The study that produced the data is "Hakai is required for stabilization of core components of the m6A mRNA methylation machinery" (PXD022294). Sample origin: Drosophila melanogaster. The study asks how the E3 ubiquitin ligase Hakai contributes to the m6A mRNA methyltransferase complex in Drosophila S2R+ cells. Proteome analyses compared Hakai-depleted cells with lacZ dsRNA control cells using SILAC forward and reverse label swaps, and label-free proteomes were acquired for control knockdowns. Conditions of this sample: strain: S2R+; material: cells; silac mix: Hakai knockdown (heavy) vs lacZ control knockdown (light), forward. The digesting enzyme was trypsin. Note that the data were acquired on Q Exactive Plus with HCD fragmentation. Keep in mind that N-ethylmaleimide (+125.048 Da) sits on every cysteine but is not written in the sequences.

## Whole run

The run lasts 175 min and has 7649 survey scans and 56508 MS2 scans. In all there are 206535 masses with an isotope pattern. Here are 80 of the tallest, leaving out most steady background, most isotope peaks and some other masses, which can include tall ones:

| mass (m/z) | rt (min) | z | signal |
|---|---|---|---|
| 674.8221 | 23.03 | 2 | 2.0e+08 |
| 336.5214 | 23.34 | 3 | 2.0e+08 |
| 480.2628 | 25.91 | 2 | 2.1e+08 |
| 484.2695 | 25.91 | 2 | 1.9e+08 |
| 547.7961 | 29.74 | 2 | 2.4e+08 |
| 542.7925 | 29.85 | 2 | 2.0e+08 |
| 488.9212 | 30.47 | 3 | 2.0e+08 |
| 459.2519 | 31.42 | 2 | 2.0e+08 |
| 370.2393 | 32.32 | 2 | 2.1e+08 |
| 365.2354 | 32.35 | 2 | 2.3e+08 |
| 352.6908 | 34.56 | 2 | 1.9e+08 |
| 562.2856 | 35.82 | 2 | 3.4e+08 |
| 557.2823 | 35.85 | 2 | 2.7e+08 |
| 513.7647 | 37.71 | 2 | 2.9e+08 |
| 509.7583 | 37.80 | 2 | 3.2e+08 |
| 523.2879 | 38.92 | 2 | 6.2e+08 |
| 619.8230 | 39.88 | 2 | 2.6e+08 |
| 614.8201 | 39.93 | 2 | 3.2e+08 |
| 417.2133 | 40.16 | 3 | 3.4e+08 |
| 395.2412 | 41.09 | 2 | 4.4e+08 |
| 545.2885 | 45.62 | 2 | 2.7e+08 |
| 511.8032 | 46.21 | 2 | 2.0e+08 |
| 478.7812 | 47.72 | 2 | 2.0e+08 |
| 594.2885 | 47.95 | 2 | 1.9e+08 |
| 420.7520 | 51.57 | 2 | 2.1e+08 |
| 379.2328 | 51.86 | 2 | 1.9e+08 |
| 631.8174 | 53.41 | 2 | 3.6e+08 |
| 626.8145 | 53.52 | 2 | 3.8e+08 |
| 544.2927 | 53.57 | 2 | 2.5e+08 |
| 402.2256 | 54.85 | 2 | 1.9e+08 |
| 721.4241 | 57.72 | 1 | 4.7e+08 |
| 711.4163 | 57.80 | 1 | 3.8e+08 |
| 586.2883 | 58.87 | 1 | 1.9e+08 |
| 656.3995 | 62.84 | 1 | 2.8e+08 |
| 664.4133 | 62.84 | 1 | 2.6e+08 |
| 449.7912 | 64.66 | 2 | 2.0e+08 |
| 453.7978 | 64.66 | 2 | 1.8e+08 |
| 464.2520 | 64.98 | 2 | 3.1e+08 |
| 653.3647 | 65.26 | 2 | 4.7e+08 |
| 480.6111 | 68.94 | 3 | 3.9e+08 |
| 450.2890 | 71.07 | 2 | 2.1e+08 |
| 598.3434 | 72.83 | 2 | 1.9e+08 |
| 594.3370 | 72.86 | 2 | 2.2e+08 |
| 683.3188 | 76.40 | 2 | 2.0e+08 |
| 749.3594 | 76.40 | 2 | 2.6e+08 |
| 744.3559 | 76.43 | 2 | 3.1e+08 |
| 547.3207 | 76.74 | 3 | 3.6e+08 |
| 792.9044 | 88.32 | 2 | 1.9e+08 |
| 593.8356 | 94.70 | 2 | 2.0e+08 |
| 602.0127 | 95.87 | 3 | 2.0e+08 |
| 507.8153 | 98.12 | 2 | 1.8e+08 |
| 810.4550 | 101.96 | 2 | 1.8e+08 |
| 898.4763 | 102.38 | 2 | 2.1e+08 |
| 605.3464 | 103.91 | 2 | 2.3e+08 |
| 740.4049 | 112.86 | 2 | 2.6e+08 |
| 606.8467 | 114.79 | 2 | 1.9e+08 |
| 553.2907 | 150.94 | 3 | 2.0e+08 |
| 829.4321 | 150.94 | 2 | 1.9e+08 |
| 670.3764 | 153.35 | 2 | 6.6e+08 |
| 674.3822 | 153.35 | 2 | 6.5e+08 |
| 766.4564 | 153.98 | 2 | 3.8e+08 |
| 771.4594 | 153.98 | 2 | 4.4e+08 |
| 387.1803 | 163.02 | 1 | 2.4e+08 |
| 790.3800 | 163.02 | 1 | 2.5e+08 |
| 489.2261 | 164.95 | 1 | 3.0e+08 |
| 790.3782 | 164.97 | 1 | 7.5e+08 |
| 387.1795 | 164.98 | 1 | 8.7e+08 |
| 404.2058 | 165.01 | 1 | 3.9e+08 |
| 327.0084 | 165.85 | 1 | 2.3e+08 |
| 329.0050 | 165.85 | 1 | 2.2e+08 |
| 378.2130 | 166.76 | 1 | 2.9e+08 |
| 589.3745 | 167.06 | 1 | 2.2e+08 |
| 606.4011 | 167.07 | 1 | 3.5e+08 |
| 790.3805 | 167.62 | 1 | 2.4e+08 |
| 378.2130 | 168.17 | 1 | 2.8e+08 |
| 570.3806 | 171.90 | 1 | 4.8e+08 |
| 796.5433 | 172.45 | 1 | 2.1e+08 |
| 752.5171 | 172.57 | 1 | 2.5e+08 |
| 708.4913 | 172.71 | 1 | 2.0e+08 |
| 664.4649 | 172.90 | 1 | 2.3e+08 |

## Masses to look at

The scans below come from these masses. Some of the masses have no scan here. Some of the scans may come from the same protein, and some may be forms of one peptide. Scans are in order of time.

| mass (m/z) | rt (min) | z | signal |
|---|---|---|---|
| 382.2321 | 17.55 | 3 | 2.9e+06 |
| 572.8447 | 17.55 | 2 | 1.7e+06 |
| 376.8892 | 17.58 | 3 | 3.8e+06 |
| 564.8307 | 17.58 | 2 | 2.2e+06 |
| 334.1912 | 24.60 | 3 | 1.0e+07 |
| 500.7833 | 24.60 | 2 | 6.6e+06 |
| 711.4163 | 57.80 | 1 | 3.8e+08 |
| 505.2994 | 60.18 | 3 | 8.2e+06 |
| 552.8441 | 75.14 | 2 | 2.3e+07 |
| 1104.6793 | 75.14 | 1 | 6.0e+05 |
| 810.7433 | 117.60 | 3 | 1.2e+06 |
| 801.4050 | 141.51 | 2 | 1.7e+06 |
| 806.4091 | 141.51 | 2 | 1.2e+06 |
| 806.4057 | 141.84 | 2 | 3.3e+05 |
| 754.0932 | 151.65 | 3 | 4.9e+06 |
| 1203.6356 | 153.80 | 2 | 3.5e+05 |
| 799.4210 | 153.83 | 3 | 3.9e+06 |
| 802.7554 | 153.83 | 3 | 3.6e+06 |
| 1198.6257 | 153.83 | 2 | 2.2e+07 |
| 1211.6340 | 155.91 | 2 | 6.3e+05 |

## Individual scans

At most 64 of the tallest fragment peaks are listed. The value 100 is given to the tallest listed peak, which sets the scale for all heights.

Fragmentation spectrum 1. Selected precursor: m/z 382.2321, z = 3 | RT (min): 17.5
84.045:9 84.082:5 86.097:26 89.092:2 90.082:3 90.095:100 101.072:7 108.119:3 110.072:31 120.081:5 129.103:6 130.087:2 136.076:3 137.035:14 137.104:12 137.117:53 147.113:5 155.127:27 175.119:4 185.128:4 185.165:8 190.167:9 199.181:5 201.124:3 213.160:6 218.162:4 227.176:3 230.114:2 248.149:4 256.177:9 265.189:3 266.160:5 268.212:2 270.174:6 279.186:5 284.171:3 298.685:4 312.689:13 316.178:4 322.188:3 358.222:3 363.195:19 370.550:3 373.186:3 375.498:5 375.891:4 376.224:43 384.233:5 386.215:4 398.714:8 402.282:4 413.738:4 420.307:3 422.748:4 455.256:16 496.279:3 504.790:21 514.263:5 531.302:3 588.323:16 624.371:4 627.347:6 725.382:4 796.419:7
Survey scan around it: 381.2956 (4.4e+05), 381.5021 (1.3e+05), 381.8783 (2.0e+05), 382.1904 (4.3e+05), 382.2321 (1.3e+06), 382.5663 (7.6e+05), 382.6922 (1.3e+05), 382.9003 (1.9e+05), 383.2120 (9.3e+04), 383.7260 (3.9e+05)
Shortlist:
* K[Label:13C(6)15N(2)]VLAHGFTQK[Label:13C(6)15N(2)], 99%
Labelled peaks: 84.045 (imm. Q-NH3); 86.097 (imm. L/I); 101.072 (imm. Q); 110.072 (imm. H); 120.081 (imm. F); 137.117 (y1-H2O); 155.127 (y1); 185.128 (int LA); 185.165 (int VL-CO); 213.160 (int VL); 230.114 (int TQ); 266.160 (y2-NH3); 279.186 (b5++); 322.188 (int LAH); 363.195 (y6++); 376.224 (parent-H2O+++); 384.233 (y3); 398.714 (y7++); 420.307 (b4); 422.748 (b8-H2O++); 455.256 (y8++); 496.279 (y9-NH3++); 504.790 (y9++); 531.302 (y4); 588.323 (y5); 725.382 (y6); 796.419 (y7)

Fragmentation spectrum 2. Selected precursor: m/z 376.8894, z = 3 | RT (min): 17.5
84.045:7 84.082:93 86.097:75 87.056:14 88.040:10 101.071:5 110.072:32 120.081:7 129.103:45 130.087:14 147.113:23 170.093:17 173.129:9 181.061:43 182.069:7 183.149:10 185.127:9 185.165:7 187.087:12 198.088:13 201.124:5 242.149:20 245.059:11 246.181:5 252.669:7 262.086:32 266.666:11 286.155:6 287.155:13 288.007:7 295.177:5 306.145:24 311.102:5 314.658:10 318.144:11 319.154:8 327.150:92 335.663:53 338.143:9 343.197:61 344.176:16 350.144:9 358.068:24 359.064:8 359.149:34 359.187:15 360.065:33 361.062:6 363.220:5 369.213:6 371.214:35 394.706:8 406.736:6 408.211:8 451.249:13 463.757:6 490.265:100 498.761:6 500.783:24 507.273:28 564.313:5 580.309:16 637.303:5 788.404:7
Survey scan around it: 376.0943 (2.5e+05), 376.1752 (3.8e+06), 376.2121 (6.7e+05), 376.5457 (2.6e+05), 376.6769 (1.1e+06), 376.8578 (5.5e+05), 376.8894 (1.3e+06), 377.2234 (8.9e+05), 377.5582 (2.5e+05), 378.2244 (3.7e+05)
Shortlist:
* KVLAHGFTQK, 99%
Labelled peaks: 84.045 (imm. Q-NH3); 84.082 (imm. K-NH3); 86.097 (imm. L/I); 101.071 (imm. Q); 110.072 (imm. H); 120.081 (imm. F); 129.103 (y1-H2O); 130.087 (y1-NH3); 147.113 (y1); 266.666 (b5-NH3++); 295.177 (b6-NH3++); 306.145 (int GFT); 359.187 (y6++); 371.214 (parent-NH3+++); 394.706 (y7++); 451.249 (y8++); 500.783 (y9++); 580.309 (y5); 788.404 (y7)

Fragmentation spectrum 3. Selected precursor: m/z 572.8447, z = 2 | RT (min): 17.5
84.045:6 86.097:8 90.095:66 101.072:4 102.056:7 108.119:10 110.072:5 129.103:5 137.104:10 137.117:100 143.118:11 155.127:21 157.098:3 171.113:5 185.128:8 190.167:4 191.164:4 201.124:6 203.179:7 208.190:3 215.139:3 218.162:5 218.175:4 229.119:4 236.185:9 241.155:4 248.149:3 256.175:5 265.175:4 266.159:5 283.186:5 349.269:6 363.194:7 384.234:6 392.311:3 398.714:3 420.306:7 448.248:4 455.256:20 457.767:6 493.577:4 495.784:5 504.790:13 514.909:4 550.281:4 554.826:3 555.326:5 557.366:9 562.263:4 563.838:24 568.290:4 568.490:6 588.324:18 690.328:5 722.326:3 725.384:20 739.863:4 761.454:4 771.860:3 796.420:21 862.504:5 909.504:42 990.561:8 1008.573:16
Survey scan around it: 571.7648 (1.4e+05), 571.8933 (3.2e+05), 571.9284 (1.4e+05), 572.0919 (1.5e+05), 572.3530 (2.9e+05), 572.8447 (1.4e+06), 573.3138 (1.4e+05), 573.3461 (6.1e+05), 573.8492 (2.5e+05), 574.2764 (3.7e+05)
Same neutral mass as scan 1, in a different charge state and at about the same time. Shared peaks include that scan's y3, y5, y6, y6++, y7, y7++, y8++ and y9++.
Shortlist:
* K[Label:13C(6)15N(2)]VLAHGFTQK[Label:13C(6)15N(2)], 99%
Labelled peaks: 84.045 (imm. Q-NH3); 86.097 (imm. L/I); 101.072 (imm. Q); 110.072 (imm. H); 137.117 (y1-H2O); 155.127 (y1); 185.128 (int LA); 208.190 (a2); 218.175 (b2-H2O); 236.185 (b2); 265.175 (y2-H2O); 266.159 (y2-NH3); 283.186 (y2); 349.269 (b3); 363.194 (y6++); 384.234 (y3); 392.311 (a4); 398.714 (y7++); 420.306 (b4); 455.256 (y8++); 495.784 (b9++); 504.790 (y9++); 557.366 (b5); 563.838 (parent-H2O++); 588.324 (y5); 725.384 (y6); 761.454 (b7); 796.420 (y7); 862.504 (b8); 909.504 (y8); 990.561 (b9); 1008.573 (y9)

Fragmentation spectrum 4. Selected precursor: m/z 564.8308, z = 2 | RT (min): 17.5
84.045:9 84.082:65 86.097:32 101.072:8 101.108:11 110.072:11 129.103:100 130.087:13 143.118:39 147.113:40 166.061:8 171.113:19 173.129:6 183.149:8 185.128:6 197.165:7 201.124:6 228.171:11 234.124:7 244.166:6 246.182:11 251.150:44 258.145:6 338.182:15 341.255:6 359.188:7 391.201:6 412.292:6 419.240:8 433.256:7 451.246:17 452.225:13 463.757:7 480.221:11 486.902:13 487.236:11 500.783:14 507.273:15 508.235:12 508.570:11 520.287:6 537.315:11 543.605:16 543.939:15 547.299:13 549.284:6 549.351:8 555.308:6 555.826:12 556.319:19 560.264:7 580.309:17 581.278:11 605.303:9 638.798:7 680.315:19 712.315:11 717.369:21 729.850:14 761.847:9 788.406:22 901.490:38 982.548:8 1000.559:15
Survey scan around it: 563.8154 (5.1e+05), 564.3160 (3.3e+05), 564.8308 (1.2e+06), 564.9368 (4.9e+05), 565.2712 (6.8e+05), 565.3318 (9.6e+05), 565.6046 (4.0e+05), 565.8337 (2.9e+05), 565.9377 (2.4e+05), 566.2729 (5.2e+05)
Same neutral mass as scan 2, at another charge and at about the same time. Recurring here: that scan's y1, y5, y6++, y7, y8++ and y9++.
Shortlist:
* KVLAHGFTQK, 99%
Labelled peaks: 84.045 (imm. Q-NH3); 84.082 (imm. K-NH3); 86.097 (imm. L/I); 101.072 (imm. Q); 101.108 (a1); 110.072 (imm. H); 129.103 (y1-H2O); 130.087 (y1-NH3); 147.113 (y1); 228.171 (b2); 258.145 (y2-NH3); 341.255 (b3); 359.188 (y6++); 412.292 (b4); 451.246 (y8++); 500.783 (y9++); 549.351 (b5); 555.826 (parent-H2O++); 556.319 (parent-NH3++); 580.309 (y5); 717.369 (y6); 788.406 (y7); 901.490 (y8); 982.548 (b9); 1000.559 (y9)

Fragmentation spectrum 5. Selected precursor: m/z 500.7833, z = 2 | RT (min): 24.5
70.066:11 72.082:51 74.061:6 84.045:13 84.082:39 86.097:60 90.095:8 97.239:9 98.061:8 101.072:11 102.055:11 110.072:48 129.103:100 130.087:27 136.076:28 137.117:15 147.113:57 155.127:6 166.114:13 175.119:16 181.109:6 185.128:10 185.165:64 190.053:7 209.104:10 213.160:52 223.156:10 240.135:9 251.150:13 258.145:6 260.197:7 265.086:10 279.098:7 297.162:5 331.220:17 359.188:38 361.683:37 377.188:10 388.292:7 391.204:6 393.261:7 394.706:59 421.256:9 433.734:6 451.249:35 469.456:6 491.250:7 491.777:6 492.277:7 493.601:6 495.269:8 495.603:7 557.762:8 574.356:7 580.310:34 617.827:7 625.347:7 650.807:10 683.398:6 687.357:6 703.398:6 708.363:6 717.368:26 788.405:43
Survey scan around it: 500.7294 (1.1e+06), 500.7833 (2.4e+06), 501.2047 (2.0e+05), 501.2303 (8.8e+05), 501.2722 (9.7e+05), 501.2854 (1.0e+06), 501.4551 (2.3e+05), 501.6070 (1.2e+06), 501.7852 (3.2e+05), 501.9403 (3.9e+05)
Compared with scan 2, the neutral mass is about 128.09 Da lighter. Recurring here: scan 2's y1, y5, y6++, y7, y7++ and y8++.
Shortlist:
* VLAHGFTQK, 99%
Labelled peaks: 72.082 (imm. V); 74.061 (imm. T); 84.045 (imm. Q-NH3); 84.082 (imm. K-NH3); 86.097 (imm. L/I); 101.072 (imm. Q); 110.072 (imm. H); 129.103 (y1-H2O); 130.087 (y1-NH3); 147.113 (y1); 181.109 (int AH-CO); 185.128 (int LA); 185.165 (a2); 209.104 (int AH); 213.160 (b2); 258.145 (y2-NH3); 359.188 (y6++); 393.261 (a4); 394.706 (y7++); 421.256 (b4); 451.249 (y8++); 491.777 (parent-H2O++); 492.277 (parent-H2O++ M+1); 580.310 (y5); 625.347 (b6); 717.368 (y6); 788.405 (y7)

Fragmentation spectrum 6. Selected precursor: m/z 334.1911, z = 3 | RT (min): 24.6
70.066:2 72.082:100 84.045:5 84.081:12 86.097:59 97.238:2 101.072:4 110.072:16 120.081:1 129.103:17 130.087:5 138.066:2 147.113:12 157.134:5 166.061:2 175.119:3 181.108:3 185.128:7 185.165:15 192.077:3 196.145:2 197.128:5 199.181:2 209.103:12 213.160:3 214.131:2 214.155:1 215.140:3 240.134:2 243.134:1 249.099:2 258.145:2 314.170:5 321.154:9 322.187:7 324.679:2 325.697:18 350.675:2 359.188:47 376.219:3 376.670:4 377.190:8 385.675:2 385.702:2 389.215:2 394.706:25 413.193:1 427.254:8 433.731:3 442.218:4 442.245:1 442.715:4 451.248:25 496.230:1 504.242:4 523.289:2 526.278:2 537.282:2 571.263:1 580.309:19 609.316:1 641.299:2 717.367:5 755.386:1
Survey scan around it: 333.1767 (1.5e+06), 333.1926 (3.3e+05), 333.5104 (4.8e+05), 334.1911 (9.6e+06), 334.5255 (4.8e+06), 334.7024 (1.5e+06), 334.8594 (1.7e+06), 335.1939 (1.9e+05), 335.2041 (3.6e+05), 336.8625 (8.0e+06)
The same neutral mass as scan 5, at another charge and at about the same time. Recurring here: scan 5's b2, y1, y5, y6, y6++, y7++ and y8++.
Shortlist:
* VLAHGFTQK, 99%
Labelled peaks: 72.082 (imm. V); 84.045 (imm. Q-NH3); 84.081 (imm. K-NH3); 86.097 (imm. L/I); 101.072 (imm. Q); 110.072 (imm. H); 120.081 (imm. F); 129.103 (y1-H2O); 130.087 (y1-NH3); 147.113 (y1); 157.134 (int LA-CO); 181.108 (int AH-CO); 185.128 (int LA); 185.165 (a2); 209.103 (int AH); 213.160 (b2); 258.145 (y2-NH3); 322.187 (int LAH); 350.675 (y6-NH3++); 359.188 (y6++); 376.219 (y3); 385.702 (y7-H2O++); 394.706 (y7++); 413.193 (int AHGF); 442.245 (y8-H2O++); 451.248 (y8++); 523.289 (y4); 580.309 (y5); 717.367 (y6)

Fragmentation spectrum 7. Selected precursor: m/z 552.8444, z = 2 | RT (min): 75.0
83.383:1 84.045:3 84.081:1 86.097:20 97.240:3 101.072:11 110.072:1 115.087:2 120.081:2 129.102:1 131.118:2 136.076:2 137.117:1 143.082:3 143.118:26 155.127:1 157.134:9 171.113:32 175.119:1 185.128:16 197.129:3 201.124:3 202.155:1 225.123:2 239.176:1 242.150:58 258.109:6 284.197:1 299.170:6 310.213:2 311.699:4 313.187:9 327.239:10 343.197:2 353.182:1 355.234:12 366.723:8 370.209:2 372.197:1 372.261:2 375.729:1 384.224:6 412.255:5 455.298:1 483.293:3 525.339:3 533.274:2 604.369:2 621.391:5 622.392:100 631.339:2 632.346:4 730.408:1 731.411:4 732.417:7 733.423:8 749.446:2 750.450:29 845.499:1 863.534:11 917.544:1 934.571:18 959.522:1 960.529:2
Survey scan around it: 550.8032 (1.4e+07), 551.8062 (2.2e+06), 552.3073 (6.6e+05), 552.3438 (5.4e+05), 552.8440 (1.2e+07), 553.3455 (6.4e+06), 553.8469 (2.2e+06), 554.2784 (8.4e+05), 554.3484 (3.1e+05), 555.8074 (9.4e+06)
Shortlist:
* AVALQPIINR[Label:13C(6)15N(4)], 99%
Labelled peaks: 84.045 (imm. Q-NH3); 86.097 (imm. L/I); 101.072 (imm. Q); 143.118 (a2); 171.113 (b2); 185.128 (y1); 242.150 (b3); 284.197 (int VAL); 299.170 (y2); 311.699 (y5++); 313.187 (int ALQ); 327.239 (a4); 355.234 (b4); 375.729 (y6++); 412.255 (y3); 455.298 (a5); 483.293 (b5); 525.339 (y4); 622.392 (y5); 733.423 (y6-NH3); 750.450 (y6); 863.534 (y7); 917.544 (y8-NH3); 934.571 (y8)

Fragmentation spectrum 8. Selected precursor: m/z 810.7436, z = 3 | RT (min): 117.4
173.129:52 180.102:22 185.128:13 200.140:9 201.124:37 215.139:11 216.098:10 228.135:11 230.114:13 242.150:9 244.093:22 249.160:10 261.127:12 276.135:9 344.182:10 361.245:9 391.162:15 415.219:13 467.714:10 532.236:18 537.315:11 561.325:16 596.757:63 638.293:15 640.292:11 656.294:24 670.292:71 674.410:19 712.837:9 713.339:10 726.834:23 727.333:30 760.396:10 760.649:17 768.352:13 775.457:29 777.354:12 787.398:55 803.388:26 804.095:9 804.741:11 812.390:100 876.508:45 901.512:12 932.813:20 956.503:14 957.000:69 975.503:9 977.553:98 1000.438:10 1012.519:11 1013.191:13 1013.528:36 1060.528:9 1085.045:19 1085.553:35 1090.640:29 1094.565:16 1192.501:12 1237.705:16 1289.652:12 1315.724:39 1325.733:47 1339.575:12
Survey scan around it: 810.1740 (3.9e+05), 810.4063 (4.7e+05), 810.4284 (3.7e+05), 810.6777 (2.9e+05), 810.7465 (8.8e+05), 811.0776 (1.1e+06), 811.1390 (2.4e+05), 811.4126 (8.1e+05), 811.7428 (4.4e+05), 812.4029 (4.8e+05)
Shortlist:
* LM[Oxidation]HNVAHDEEFITTTLAETIK picked at isotope +1, 99%
Labelled peaks: 261.127 (b2); 344.182 (int ETI); 361.245 (y3); 415.219 (int TLAE); 467.714 (b8++); 532.236 (b9++); 561.325 (y5); 596.757 (b10++); 670.292 (b11++); 674.410 (y6); 726.834 (b12++); 727.333 (b12++ M+1); 768.352 (b13-H2O++); 775.457 (y7); 777.354 (b13++); 876.508 (y8); 977.553 (y9); 1085.045 (y19++); 1085.553 (y19++ M+1); 1090.640 (y10); 1192.501 (b10); 1237.705 (y11); 1339.575 (b11)

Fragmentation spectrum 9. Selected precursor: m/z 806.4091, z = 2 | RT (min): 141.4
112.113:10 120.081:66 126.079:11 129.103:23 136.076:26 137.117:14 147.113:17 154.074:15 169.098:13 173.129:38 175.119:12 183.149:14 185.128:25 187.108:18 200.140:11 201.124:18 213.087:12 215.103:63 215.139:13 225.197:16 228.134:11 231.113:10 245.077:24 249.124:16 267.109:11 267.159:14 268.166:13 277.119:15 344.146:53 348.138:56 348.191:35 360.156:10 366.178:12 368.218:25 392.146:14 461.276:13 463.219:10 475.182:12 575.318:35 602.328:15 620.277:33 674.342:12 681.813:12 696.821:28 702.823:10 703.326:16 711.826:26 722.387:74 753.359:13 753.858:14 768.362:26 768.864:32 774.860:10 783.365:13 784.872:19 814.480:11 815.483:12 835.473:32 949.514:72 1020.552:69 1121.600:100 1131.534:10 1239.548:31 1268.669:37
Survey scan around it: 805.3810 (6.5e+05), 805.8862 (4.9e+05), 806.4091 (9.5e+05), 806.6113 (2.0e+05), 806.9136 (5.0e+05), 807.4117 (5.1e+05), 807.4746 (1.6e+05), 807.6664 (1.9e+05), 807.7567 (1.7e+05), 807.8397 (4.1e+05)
Shortlist:
* VDEFTANLFNIYR[Label:13C(6)15N(4)], 99%
Labelled peaks: 120.081 (imm. F); 136.076 (imm. Y); 185.128 (y1); 187.108 (a2); 200.140 (int NL-CO); 215.103 (b2); 228.134 (int NL); 231.113 (int FT-H2O); 245.077 (int DE); 249.124 (int FT); 277.119 (int EF); 344.146 (b3); 348.191 (y2); 392.146 (int DEF); 461.276 (y3); 575.318 (y4); 722.387 (y5); 835.473 (y6); 949.514 (y7); 1020.552 (y8); 1121.600 (y9); 1268.669 (y10)

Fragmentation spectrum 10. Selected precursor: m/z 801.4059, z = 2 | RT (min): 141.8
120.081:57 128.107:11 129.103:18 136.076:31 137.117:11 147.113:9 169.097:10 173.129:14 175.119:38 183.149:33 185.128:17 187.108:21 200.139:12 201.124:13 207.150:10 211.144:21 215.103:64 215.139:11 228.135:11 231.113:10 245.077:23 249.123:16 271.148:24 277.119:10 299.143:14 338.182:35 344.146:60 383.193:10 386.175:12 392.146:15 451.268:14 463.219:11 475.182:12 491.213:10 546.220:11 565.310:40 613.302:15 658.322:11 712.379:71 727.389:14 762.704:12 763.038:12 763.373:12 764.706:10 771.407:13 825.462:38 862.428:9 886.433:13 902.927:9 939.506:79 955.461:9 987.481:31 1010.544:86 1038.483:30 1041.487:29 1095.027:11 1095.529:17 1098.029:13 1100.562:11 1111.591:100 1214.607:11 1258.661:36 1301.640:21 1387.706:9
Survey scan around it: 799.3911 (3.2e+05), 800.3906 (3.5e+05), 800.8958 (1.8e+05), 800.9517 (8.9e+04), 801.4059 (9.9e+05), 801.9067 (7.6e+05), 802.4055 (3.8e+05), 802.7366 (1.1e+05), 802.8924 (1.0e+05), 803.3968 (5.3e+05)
Against scan 9, the neutral mass is about 10.01 Da lighter. Shared peaks include scan 9's b2 and b3. Moved by the same mass: that scan's y1 to 175.119, y2 to 338.182, y3 to 451.268, y4 to 565.310, y5 to 712.379.
Shortlist:
* VDEFTANLFNIYR, 99%
Labelled peaks: 120.081 (imm. F); 136.076 (imm. Y); 175.119 (y1); 187.108 (a2); 200.139 (int NL-CO); 215.103 (b2); 228.135 (int NL); 231.113 (int FT-H2O); 245.077 (int DE); 249.123 (int FT); 277.119 (int EF); 338.182 (y2); 344.146 (b3); 392.146 (int DEF); 451.268 (y3); 463.219 (a4); 491.213 (b4); 565.310 (y4); 712.379 (y5); 825.462 (y6); 939.506 (y7); 1010.544 (y8); 1111.591 (y9); 1258.661 (y10); 1387.706 (y11)

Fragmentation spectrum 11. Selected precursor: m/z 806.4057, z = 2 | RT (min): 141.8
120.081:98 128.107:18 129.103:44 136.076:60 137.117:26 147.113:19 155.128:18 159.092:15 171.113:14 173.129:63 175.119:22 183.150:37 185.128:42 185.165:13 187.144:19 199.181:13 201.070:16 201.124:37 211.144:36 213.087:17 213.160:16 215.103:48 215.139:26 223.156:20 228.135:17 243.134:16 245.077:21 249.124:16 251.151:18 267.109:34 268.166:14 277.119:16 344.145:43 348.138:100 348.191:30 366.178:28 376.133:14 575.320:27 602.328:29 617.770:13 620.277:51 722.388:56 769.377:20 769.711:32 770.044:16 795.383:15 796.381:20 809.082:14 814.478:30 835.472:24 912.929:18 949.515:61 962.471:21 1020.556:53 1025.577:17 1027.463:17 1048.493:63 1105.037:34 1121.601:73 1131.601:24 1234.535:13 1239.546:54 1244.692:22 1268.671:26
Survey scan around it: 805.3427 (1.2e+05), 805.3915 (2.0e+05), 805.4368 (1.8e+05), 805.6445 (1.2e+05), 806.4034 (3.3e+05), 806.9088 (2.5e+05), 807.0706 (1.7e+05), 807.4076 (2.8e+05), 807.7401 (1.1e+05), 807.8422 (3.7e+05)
Same precursor as scan 9 and at about the same time. Recurring here: scan 9's y2, y4, y5, y6, y7, y8, y9 and y10.
Shortlist:
* VDEFTANLFNIYR[Label:13C(6)15N(4)], 99%
Labelled peaks: 120.081 (imm. F); 136.076 (imm. Y); 185.128 (y1); 215.103 (b2); 344.145 (b3); 348.191 (y2); 575.320 (y4); 722.388 (y5); 835.472 (y6); 949.515 (y7); 1020.556 (y8); 1121.601 (y9); 1268.671 (y10)

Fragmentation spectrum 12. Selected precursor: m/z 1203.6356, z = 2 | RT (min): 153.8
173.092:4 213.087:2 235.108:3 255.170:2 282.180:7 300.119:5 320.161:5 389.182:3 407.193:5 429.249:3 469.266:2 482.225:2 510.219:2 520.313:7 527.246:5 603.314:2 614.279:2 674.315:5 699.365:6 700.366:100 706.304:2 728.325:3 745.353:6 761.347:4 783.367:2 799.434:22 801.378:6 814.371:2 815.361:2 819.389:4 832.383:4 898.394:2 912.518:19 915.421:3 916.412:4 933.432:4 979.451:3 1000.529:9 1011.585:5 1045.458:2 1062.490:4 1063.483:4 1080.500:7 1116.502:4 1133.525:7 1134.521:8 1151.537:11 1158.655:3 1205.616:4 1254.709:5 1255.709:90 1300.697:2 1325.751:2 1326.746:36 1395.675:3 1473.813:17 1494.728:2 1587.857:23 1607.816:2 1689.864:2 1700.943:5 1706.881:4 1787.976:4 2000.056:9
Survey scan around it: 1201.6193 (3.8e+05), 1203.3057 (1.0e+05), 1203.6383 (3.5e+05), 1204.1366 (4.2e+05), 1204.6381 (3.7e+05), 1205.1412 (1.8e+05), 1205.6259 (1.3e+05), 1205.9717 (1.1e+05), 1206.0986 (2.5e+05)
Shortlist:
* TAFSPDSLNFAPFVLVPSSFPR[Label:13C(6)15N(4)], 90%
Labelled peaks: 173.092 (b2); 213.087 (int PD); 235.108 (int FS); 282.180 (y2); 300.119 (int SPD); 320.161 (b3); 389.182 (b4-H2O); 407.193 (b4); 429.249 (y3); 527.246 (int PDSLN); 603.314 (y5); 674.315 (int PDSLNF); 700.366 (y6); 706.304 (b7); 799.434 (y7); 801.378 (b8-H2O); 819.389 (b8); 912.518 (y8); 915.421 (b9-H2O); 916.412 (b9-NH3); 933.432 (b9); 1000.529 (y18++); 1011.585 (y9); 1062.490 (b10-H2O); 1063.483 (b10-NH3); 1080.500 (b10); 1133.525 (b11-H2O); 1134.521 (b11-NH3); 1151.537 (b11); 1158.655 (y10); 1255.709 (y11); 1326.746 (y12); 1473.813 (y13); 1494.728 (b14); 1587.857 (y14); 1607.816 (b15); 1689.864 (b16-NH3); 1700.943 (y15); 1706.881 (b16); 1787.976 (y16); 2000.056 (y18)

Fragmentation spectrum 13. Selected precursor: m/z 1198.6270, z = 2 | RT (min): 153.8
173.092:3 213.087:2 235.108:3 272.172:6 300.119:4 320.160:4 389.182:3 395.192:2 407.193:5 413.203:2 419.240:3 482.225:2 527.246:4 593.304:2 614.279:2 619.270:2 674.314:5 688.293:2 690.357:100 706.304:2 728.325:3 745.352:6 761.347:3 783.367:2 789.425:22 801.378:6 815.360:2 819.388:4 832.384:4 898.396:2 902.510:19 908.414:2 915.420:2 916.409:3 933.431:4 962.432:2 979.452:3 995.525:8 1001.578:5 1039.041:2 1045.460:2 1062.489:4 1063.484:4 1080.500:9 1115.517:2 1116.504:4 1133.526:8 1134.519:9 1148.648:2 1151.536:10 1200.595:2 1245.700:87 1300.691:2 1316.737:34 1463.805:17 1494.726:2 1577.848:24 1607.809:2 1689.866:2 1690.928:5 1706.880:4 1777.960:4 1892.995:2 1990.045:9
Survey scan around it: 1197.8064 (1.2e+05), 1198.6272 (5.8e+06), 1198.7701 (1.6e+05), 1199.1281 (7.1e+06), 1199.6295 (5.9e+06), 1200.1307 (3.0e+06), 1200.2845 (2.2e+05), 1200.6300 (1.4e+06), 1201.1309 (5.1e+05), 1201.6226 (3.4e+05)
Relative to scan 12, this peptide measures about 10.02 Da lighter. Recurring here: that scan's b7, b8, b9, b10, b11, b14, b15 and b16. Moved by the same mass: scan 12's y3 to 419.240, y5 to 593.304, y6 to 690.357, y7 to 789.425, y8 to 902.510.
Shortlist:
* TAFSPDSLNFAPFVLVPSSFPR, 99%
Labelled peaks: 173.092 (b2); 213.087 (int PD); 235.108 (int FS); 272.172 (y2); 300.119 (int SPD); 320.160 (b3); 389.182 (b4-H2O); 407.193 (b4); 413.203 (int PDSL); 419.240 (y3); 527.246 (int PDSLN); 593.304 (y5); 619.270 (b6); 674.314 (int PDSLNF); 688.293 (b7-H2O); 690.357 (y6); 706.304 (b7); 789.425 (y7); 801.378 (b8-H2O); 819.388 (b8); 902.510 (y8); 915.420 (b9-H2O); 916.409 (b9-NH3); 933.431 (b9); 995.525 (y18++); 1001.578 (y9); 1039.041 (y19++); 1062.489 (b10-H2O); 1063.484 (b10-H2O M+1); 1080.500 (b10); 1133.526 (b11-H2O); 1134.519 (b11-NH3); 1148.648 (y10); 1151.536 (b11); 1245.700 (y11); 1316.737 (y12); 1463.805 (y13); 1494.726 (b14); 1577.848 (y14); 1607.809 (b15); 1689.866 (b16-NH3); 1690.928 (y15); 1706.880 (b16); 1777.960 (y16); 1892.995 (y17); 1990.045 (y18)

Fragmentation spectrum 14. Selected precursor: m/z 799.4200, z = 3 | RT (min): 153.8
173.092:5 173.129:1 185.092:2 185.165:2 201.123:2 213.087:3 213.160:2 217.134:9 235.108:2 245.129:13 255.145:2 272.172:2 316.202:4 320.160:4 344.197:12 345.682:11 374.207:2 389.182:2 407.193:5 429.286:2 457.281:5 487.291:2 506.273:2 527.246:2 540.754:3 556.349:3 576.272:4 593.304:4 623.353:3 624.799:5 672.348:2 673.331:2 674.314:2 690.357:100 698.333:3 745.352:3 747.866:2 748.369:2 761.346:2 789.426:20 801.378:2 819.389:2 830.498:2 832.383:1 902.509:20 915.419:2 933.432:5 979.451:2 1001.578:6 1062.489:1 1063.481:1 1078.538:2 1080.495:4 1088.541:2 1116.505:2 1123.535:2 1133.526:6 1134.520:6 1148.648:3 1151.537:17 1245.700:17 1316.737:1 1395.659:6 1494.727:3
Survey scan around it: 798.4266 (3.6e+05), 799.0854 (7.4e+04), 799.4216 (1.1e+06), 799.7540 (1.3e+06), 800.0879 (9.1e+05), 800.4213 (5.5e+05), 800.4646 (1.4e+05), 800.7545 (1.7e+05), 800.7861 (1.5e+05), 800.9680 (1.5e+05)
Same neutral mass as scan 13, at another charge and at about the same time. The peaks in common include that scan's y5, y6, y7, y8, y9, y10, y11 and y12.
Shortlist:
* TAFSPDSLNFAPFVLVPSSFPR, 99%
Labelled peaks: 173.092 (b2); 173.129 (int SL-CO); 185.092 (int SP); 185.165 (int VL-CO); 201.123 (int SL); 213.087 (int PD); 213.160 (int VL); 235.108 (int FS); 245.129 (y4-NH3++); 255.145 (y2-NH3); 272.172 (y2); 320.160 (b3); 344.197 (int PFV); 345.682 (y6++); 389.182 (b4-H2O); 407.193 (b4); 457.281 (int PFVL); 506.273 (y4); 527.246 (int PDSLN); 556.349 (int PFVLV); 576.272 (y5-NH3); 593.304 (y5); 623.353 (y11++); 672.348 (y6-H2O); 673.331 (y6-NH3); 674.314 (int PDSLNF); 690.357 (y6); 789.426 (y7); 801.378 (b8-H2O); 819.389 (b8); 902.509 (y8); 915.419 (b9-H2O); 933.432 (b9); 1001.578 (y9); 1062.489 (b10-H2O); 1063.481 (b10-NH3); 1080.495 (b10); 1123.535 (a11); 1133.526 (b11-H2O); 1134.520 (b11-NH3); 1148.648 (y10); 1151.537 (b11); 1245.700 (y11); 1316.737 (y12); 1395.659 (b13); 1494.727 (b14)

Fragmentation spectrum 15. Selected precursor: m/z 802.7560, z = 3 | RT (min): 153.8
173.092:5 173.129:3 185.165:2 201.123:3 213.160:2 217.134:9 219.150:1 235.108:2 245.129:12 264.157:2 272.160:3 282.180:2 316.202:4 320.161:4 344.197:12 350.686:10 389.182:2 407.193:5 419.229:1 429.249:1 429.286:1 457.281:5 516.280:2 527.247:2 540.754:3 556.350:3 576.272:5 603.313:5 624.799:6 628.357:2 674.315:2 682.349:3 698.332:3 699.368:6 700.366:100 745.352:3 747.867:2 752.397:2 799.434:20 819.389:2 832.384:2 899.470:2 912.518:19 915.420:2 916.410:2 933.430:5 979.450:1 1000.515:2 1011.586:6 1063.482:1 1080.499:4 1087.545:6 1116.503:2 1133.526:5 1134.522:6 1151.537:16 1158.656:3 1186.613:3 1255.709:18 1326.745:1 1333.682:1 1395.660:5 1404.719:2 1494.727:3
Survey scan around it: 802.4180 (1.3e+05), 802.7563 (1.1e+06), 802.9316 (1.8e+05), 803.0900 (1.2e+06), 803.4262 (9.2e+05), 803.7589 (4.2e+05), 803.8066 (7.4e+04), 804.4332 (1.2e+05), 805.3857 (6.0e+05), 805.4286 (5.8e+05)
Same neutral mass as scan 12, at another charge and at about the same time. Shared peaks include that scan's y5, y6, y7, y8, y9, y10, y11 and y12.
Shortlist:
* TAFSPDSLNFAPFVLVPSSFPR[Label:13C(6)15N(4)], 99%
Labelled peaks: 173.092 (b2); 173.129 (int SL-CO); 185.165 (int VL-CO); 201.123 (int SL); 213.160 (int VL); 217.134 (int PF-CO); 235.108 (int FS); 245.129 (int PF); 282.180 (y2); 320.161 (b3); 344.197 (int PFV); 350.686 (y6++); 389.182 (b4-H2O); 407.193 (b4); 429.249 (y3); 457.281 (int PFVL); 516.280 (y4); 527.247 (int PDSLN); 556.350 (int PFVLV); 603.313 (y5); 628.357 (y11++); 674.315 (int PDSLNF); 682.349 (y6-H2O); 700.366 (y6); 799.434 (y7); 819.389 (b8); 912.518 (y8); 915.420 (b9-H2O); 916.410 (b9-NH3); 933.430 (b9); 1011.586 (y9); 1063.482 (b10-NH3); 1080.499 (b10); 1133.526 (b11-H2O); 1134.522 (b11-H2O M+1); 1151.537 (b11); 1158.656 (y10); 1255.709 (y11); 1326.745 (y12); 1395.660 (b13); 1494.727 (b14)

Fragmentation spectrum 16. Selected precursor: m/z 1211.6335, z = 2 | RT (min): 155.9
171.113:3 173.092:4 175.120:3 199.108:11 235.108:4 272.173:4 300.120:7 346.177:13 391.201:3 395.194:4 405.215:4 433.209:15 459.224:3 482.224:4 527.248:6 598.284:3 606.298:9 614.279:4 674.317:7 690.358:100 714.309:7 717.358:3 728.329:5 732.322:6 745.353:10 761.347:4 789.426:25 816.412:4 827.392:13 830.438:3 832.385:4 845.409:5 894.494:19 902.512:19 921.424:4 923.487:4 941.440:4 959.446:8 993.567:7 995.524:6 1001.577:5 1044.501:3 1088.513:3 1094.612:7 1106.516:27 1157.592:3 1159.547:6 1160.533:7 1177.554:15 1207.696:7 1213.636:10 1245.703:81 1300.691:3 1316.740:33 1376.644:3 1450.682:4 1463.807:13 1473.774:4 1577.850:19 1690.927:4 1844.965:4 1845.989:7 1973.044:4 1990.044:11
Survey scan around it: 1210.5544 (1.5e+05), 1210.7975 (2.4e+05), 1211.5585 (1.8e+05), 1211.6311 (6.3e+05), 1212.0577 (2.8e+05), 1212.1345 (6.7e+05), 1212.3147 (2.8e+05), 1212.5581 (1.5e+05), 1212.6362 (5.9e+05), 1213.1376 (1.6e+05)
Compared with scan 13, the neutral mass is about 26.01 Da heavier. Shared peaks include that scan's y9, y11, y12, y13, y14, y15, y18 and y18++. Moved by the same mass: that scan's b2 to 199.108, b3 to 346.177, b4 to 433.209, b7 to 732.322, b8 to 845.409.
Shortlist:
* [Delta:H(2)C(2)]-TAFSPDSLNFAPFVLVPSSFPR, 85%
Labelled peaks: 171.113 (a2); 175.120 (y1); 199.108 (b2); 235.108 (int FS); 272.173 (y2); 300.120 (int SPD); 346.177 (b3); 405.215 (a4); 433.209 (b4); 527.248 (int PDSLN); 674.317 (int PDSLNF); 690.358 (y6); 714.309 (b7-H2O); 732.322 (b7); 789.426 (y7); 827.392 (b8-H2O); 845.409 (b8); 902.512 (y8); 941.440 (b9-H2O); 959.446 (b9); 995.524 (y18++); 1001.577 (y9); 1088.513 (b10-H2O); 1106.516 (b10); 1159.547 (b11-H2O); 1160.533 (b11-NH3); 1177.554 (b11); 1245.703 (y11); 1316.740 (y12); 1463.807 (y13); 1577.850 (y14); 1690.927 (y15); 1990.044 (y18)

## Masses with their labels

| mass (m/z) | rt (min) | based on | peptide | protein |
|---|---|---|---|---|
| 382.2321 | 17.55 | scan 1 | K[Label:13C(6)15N(2)]VLAHGFTQK[Label:13C(6)15N(2)] | Gss2 |
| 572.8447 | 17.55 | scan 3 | K[Label:13C(6)15N(2)]VLAHGFTQK[Label:13C(6)15N(2)] | Gss2 |
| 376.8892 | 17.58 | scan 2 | KVLAHGFTQK | Gss2 |
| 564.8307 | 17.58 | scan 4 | KVLAHGFTQK | Gss2 |
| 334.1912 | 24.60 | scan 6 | VLAHGFTQK | Gss2 |
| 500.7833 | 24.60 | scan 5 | VLAHGFTQK | Gss2 |
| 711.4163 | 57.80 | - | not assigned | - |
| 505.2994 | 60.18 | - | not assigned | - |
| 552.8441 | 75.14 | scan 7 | AVALQPIINR[Label:13C(6)15N(4)] | Gss2 |
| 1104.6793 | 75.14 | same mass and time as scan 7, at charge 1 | AVALQPIINR[Label:13C(6)15N(4)] | Gss2 |
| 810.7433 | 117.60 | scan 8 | LM[Oxidation]HNVAHDEEFITTTLAETIK picked at isotope +1 | Gss2 |
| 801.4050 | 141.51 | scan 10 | VDEFTANLFNIYR | Gss2 |
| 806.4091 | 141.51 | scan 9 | VDEFTANLFNIYR[Label:13C(6)15N(4)] | Gss2 |
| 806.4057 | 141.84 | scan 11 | VDEFTANLFNIYR[Label:13C(6)15N(4)] | Gss2 |
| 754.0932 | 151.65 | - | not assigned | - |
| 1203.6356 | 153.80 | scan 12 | TAFSPDSLNFAPFVLVPSSFPR[Label:13C(6)15N(4)] | Gss2 |
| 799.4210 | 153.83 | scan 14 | TAFSPDSLNFAPFVLVPSSFPR | Gss2 |
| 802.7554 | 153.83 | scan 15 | TAFSPDSLNFAPFVLVPSSFPR[Label:13C(6)15N(4)] | Gss2 |
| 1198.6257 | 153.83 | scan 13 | TAFSPDSLNFAPFVLVPSSFPR | Gss2 |
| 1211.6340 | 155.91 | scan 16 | [Delta:H(2)C(2)]-TAFSPDSLNFAPFVLVPSSFPR | Gss2 |

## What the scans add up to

- Scans 1, 2, 3, 4, 5, 6, 7, 8, 9, 10, 11, 12, 13, 14, 15 and 16: 6 peptides of Glutathione synthetase (Gss2, Q86B44). These scans cover residues 45-66 and 72-125 of its 562 residues.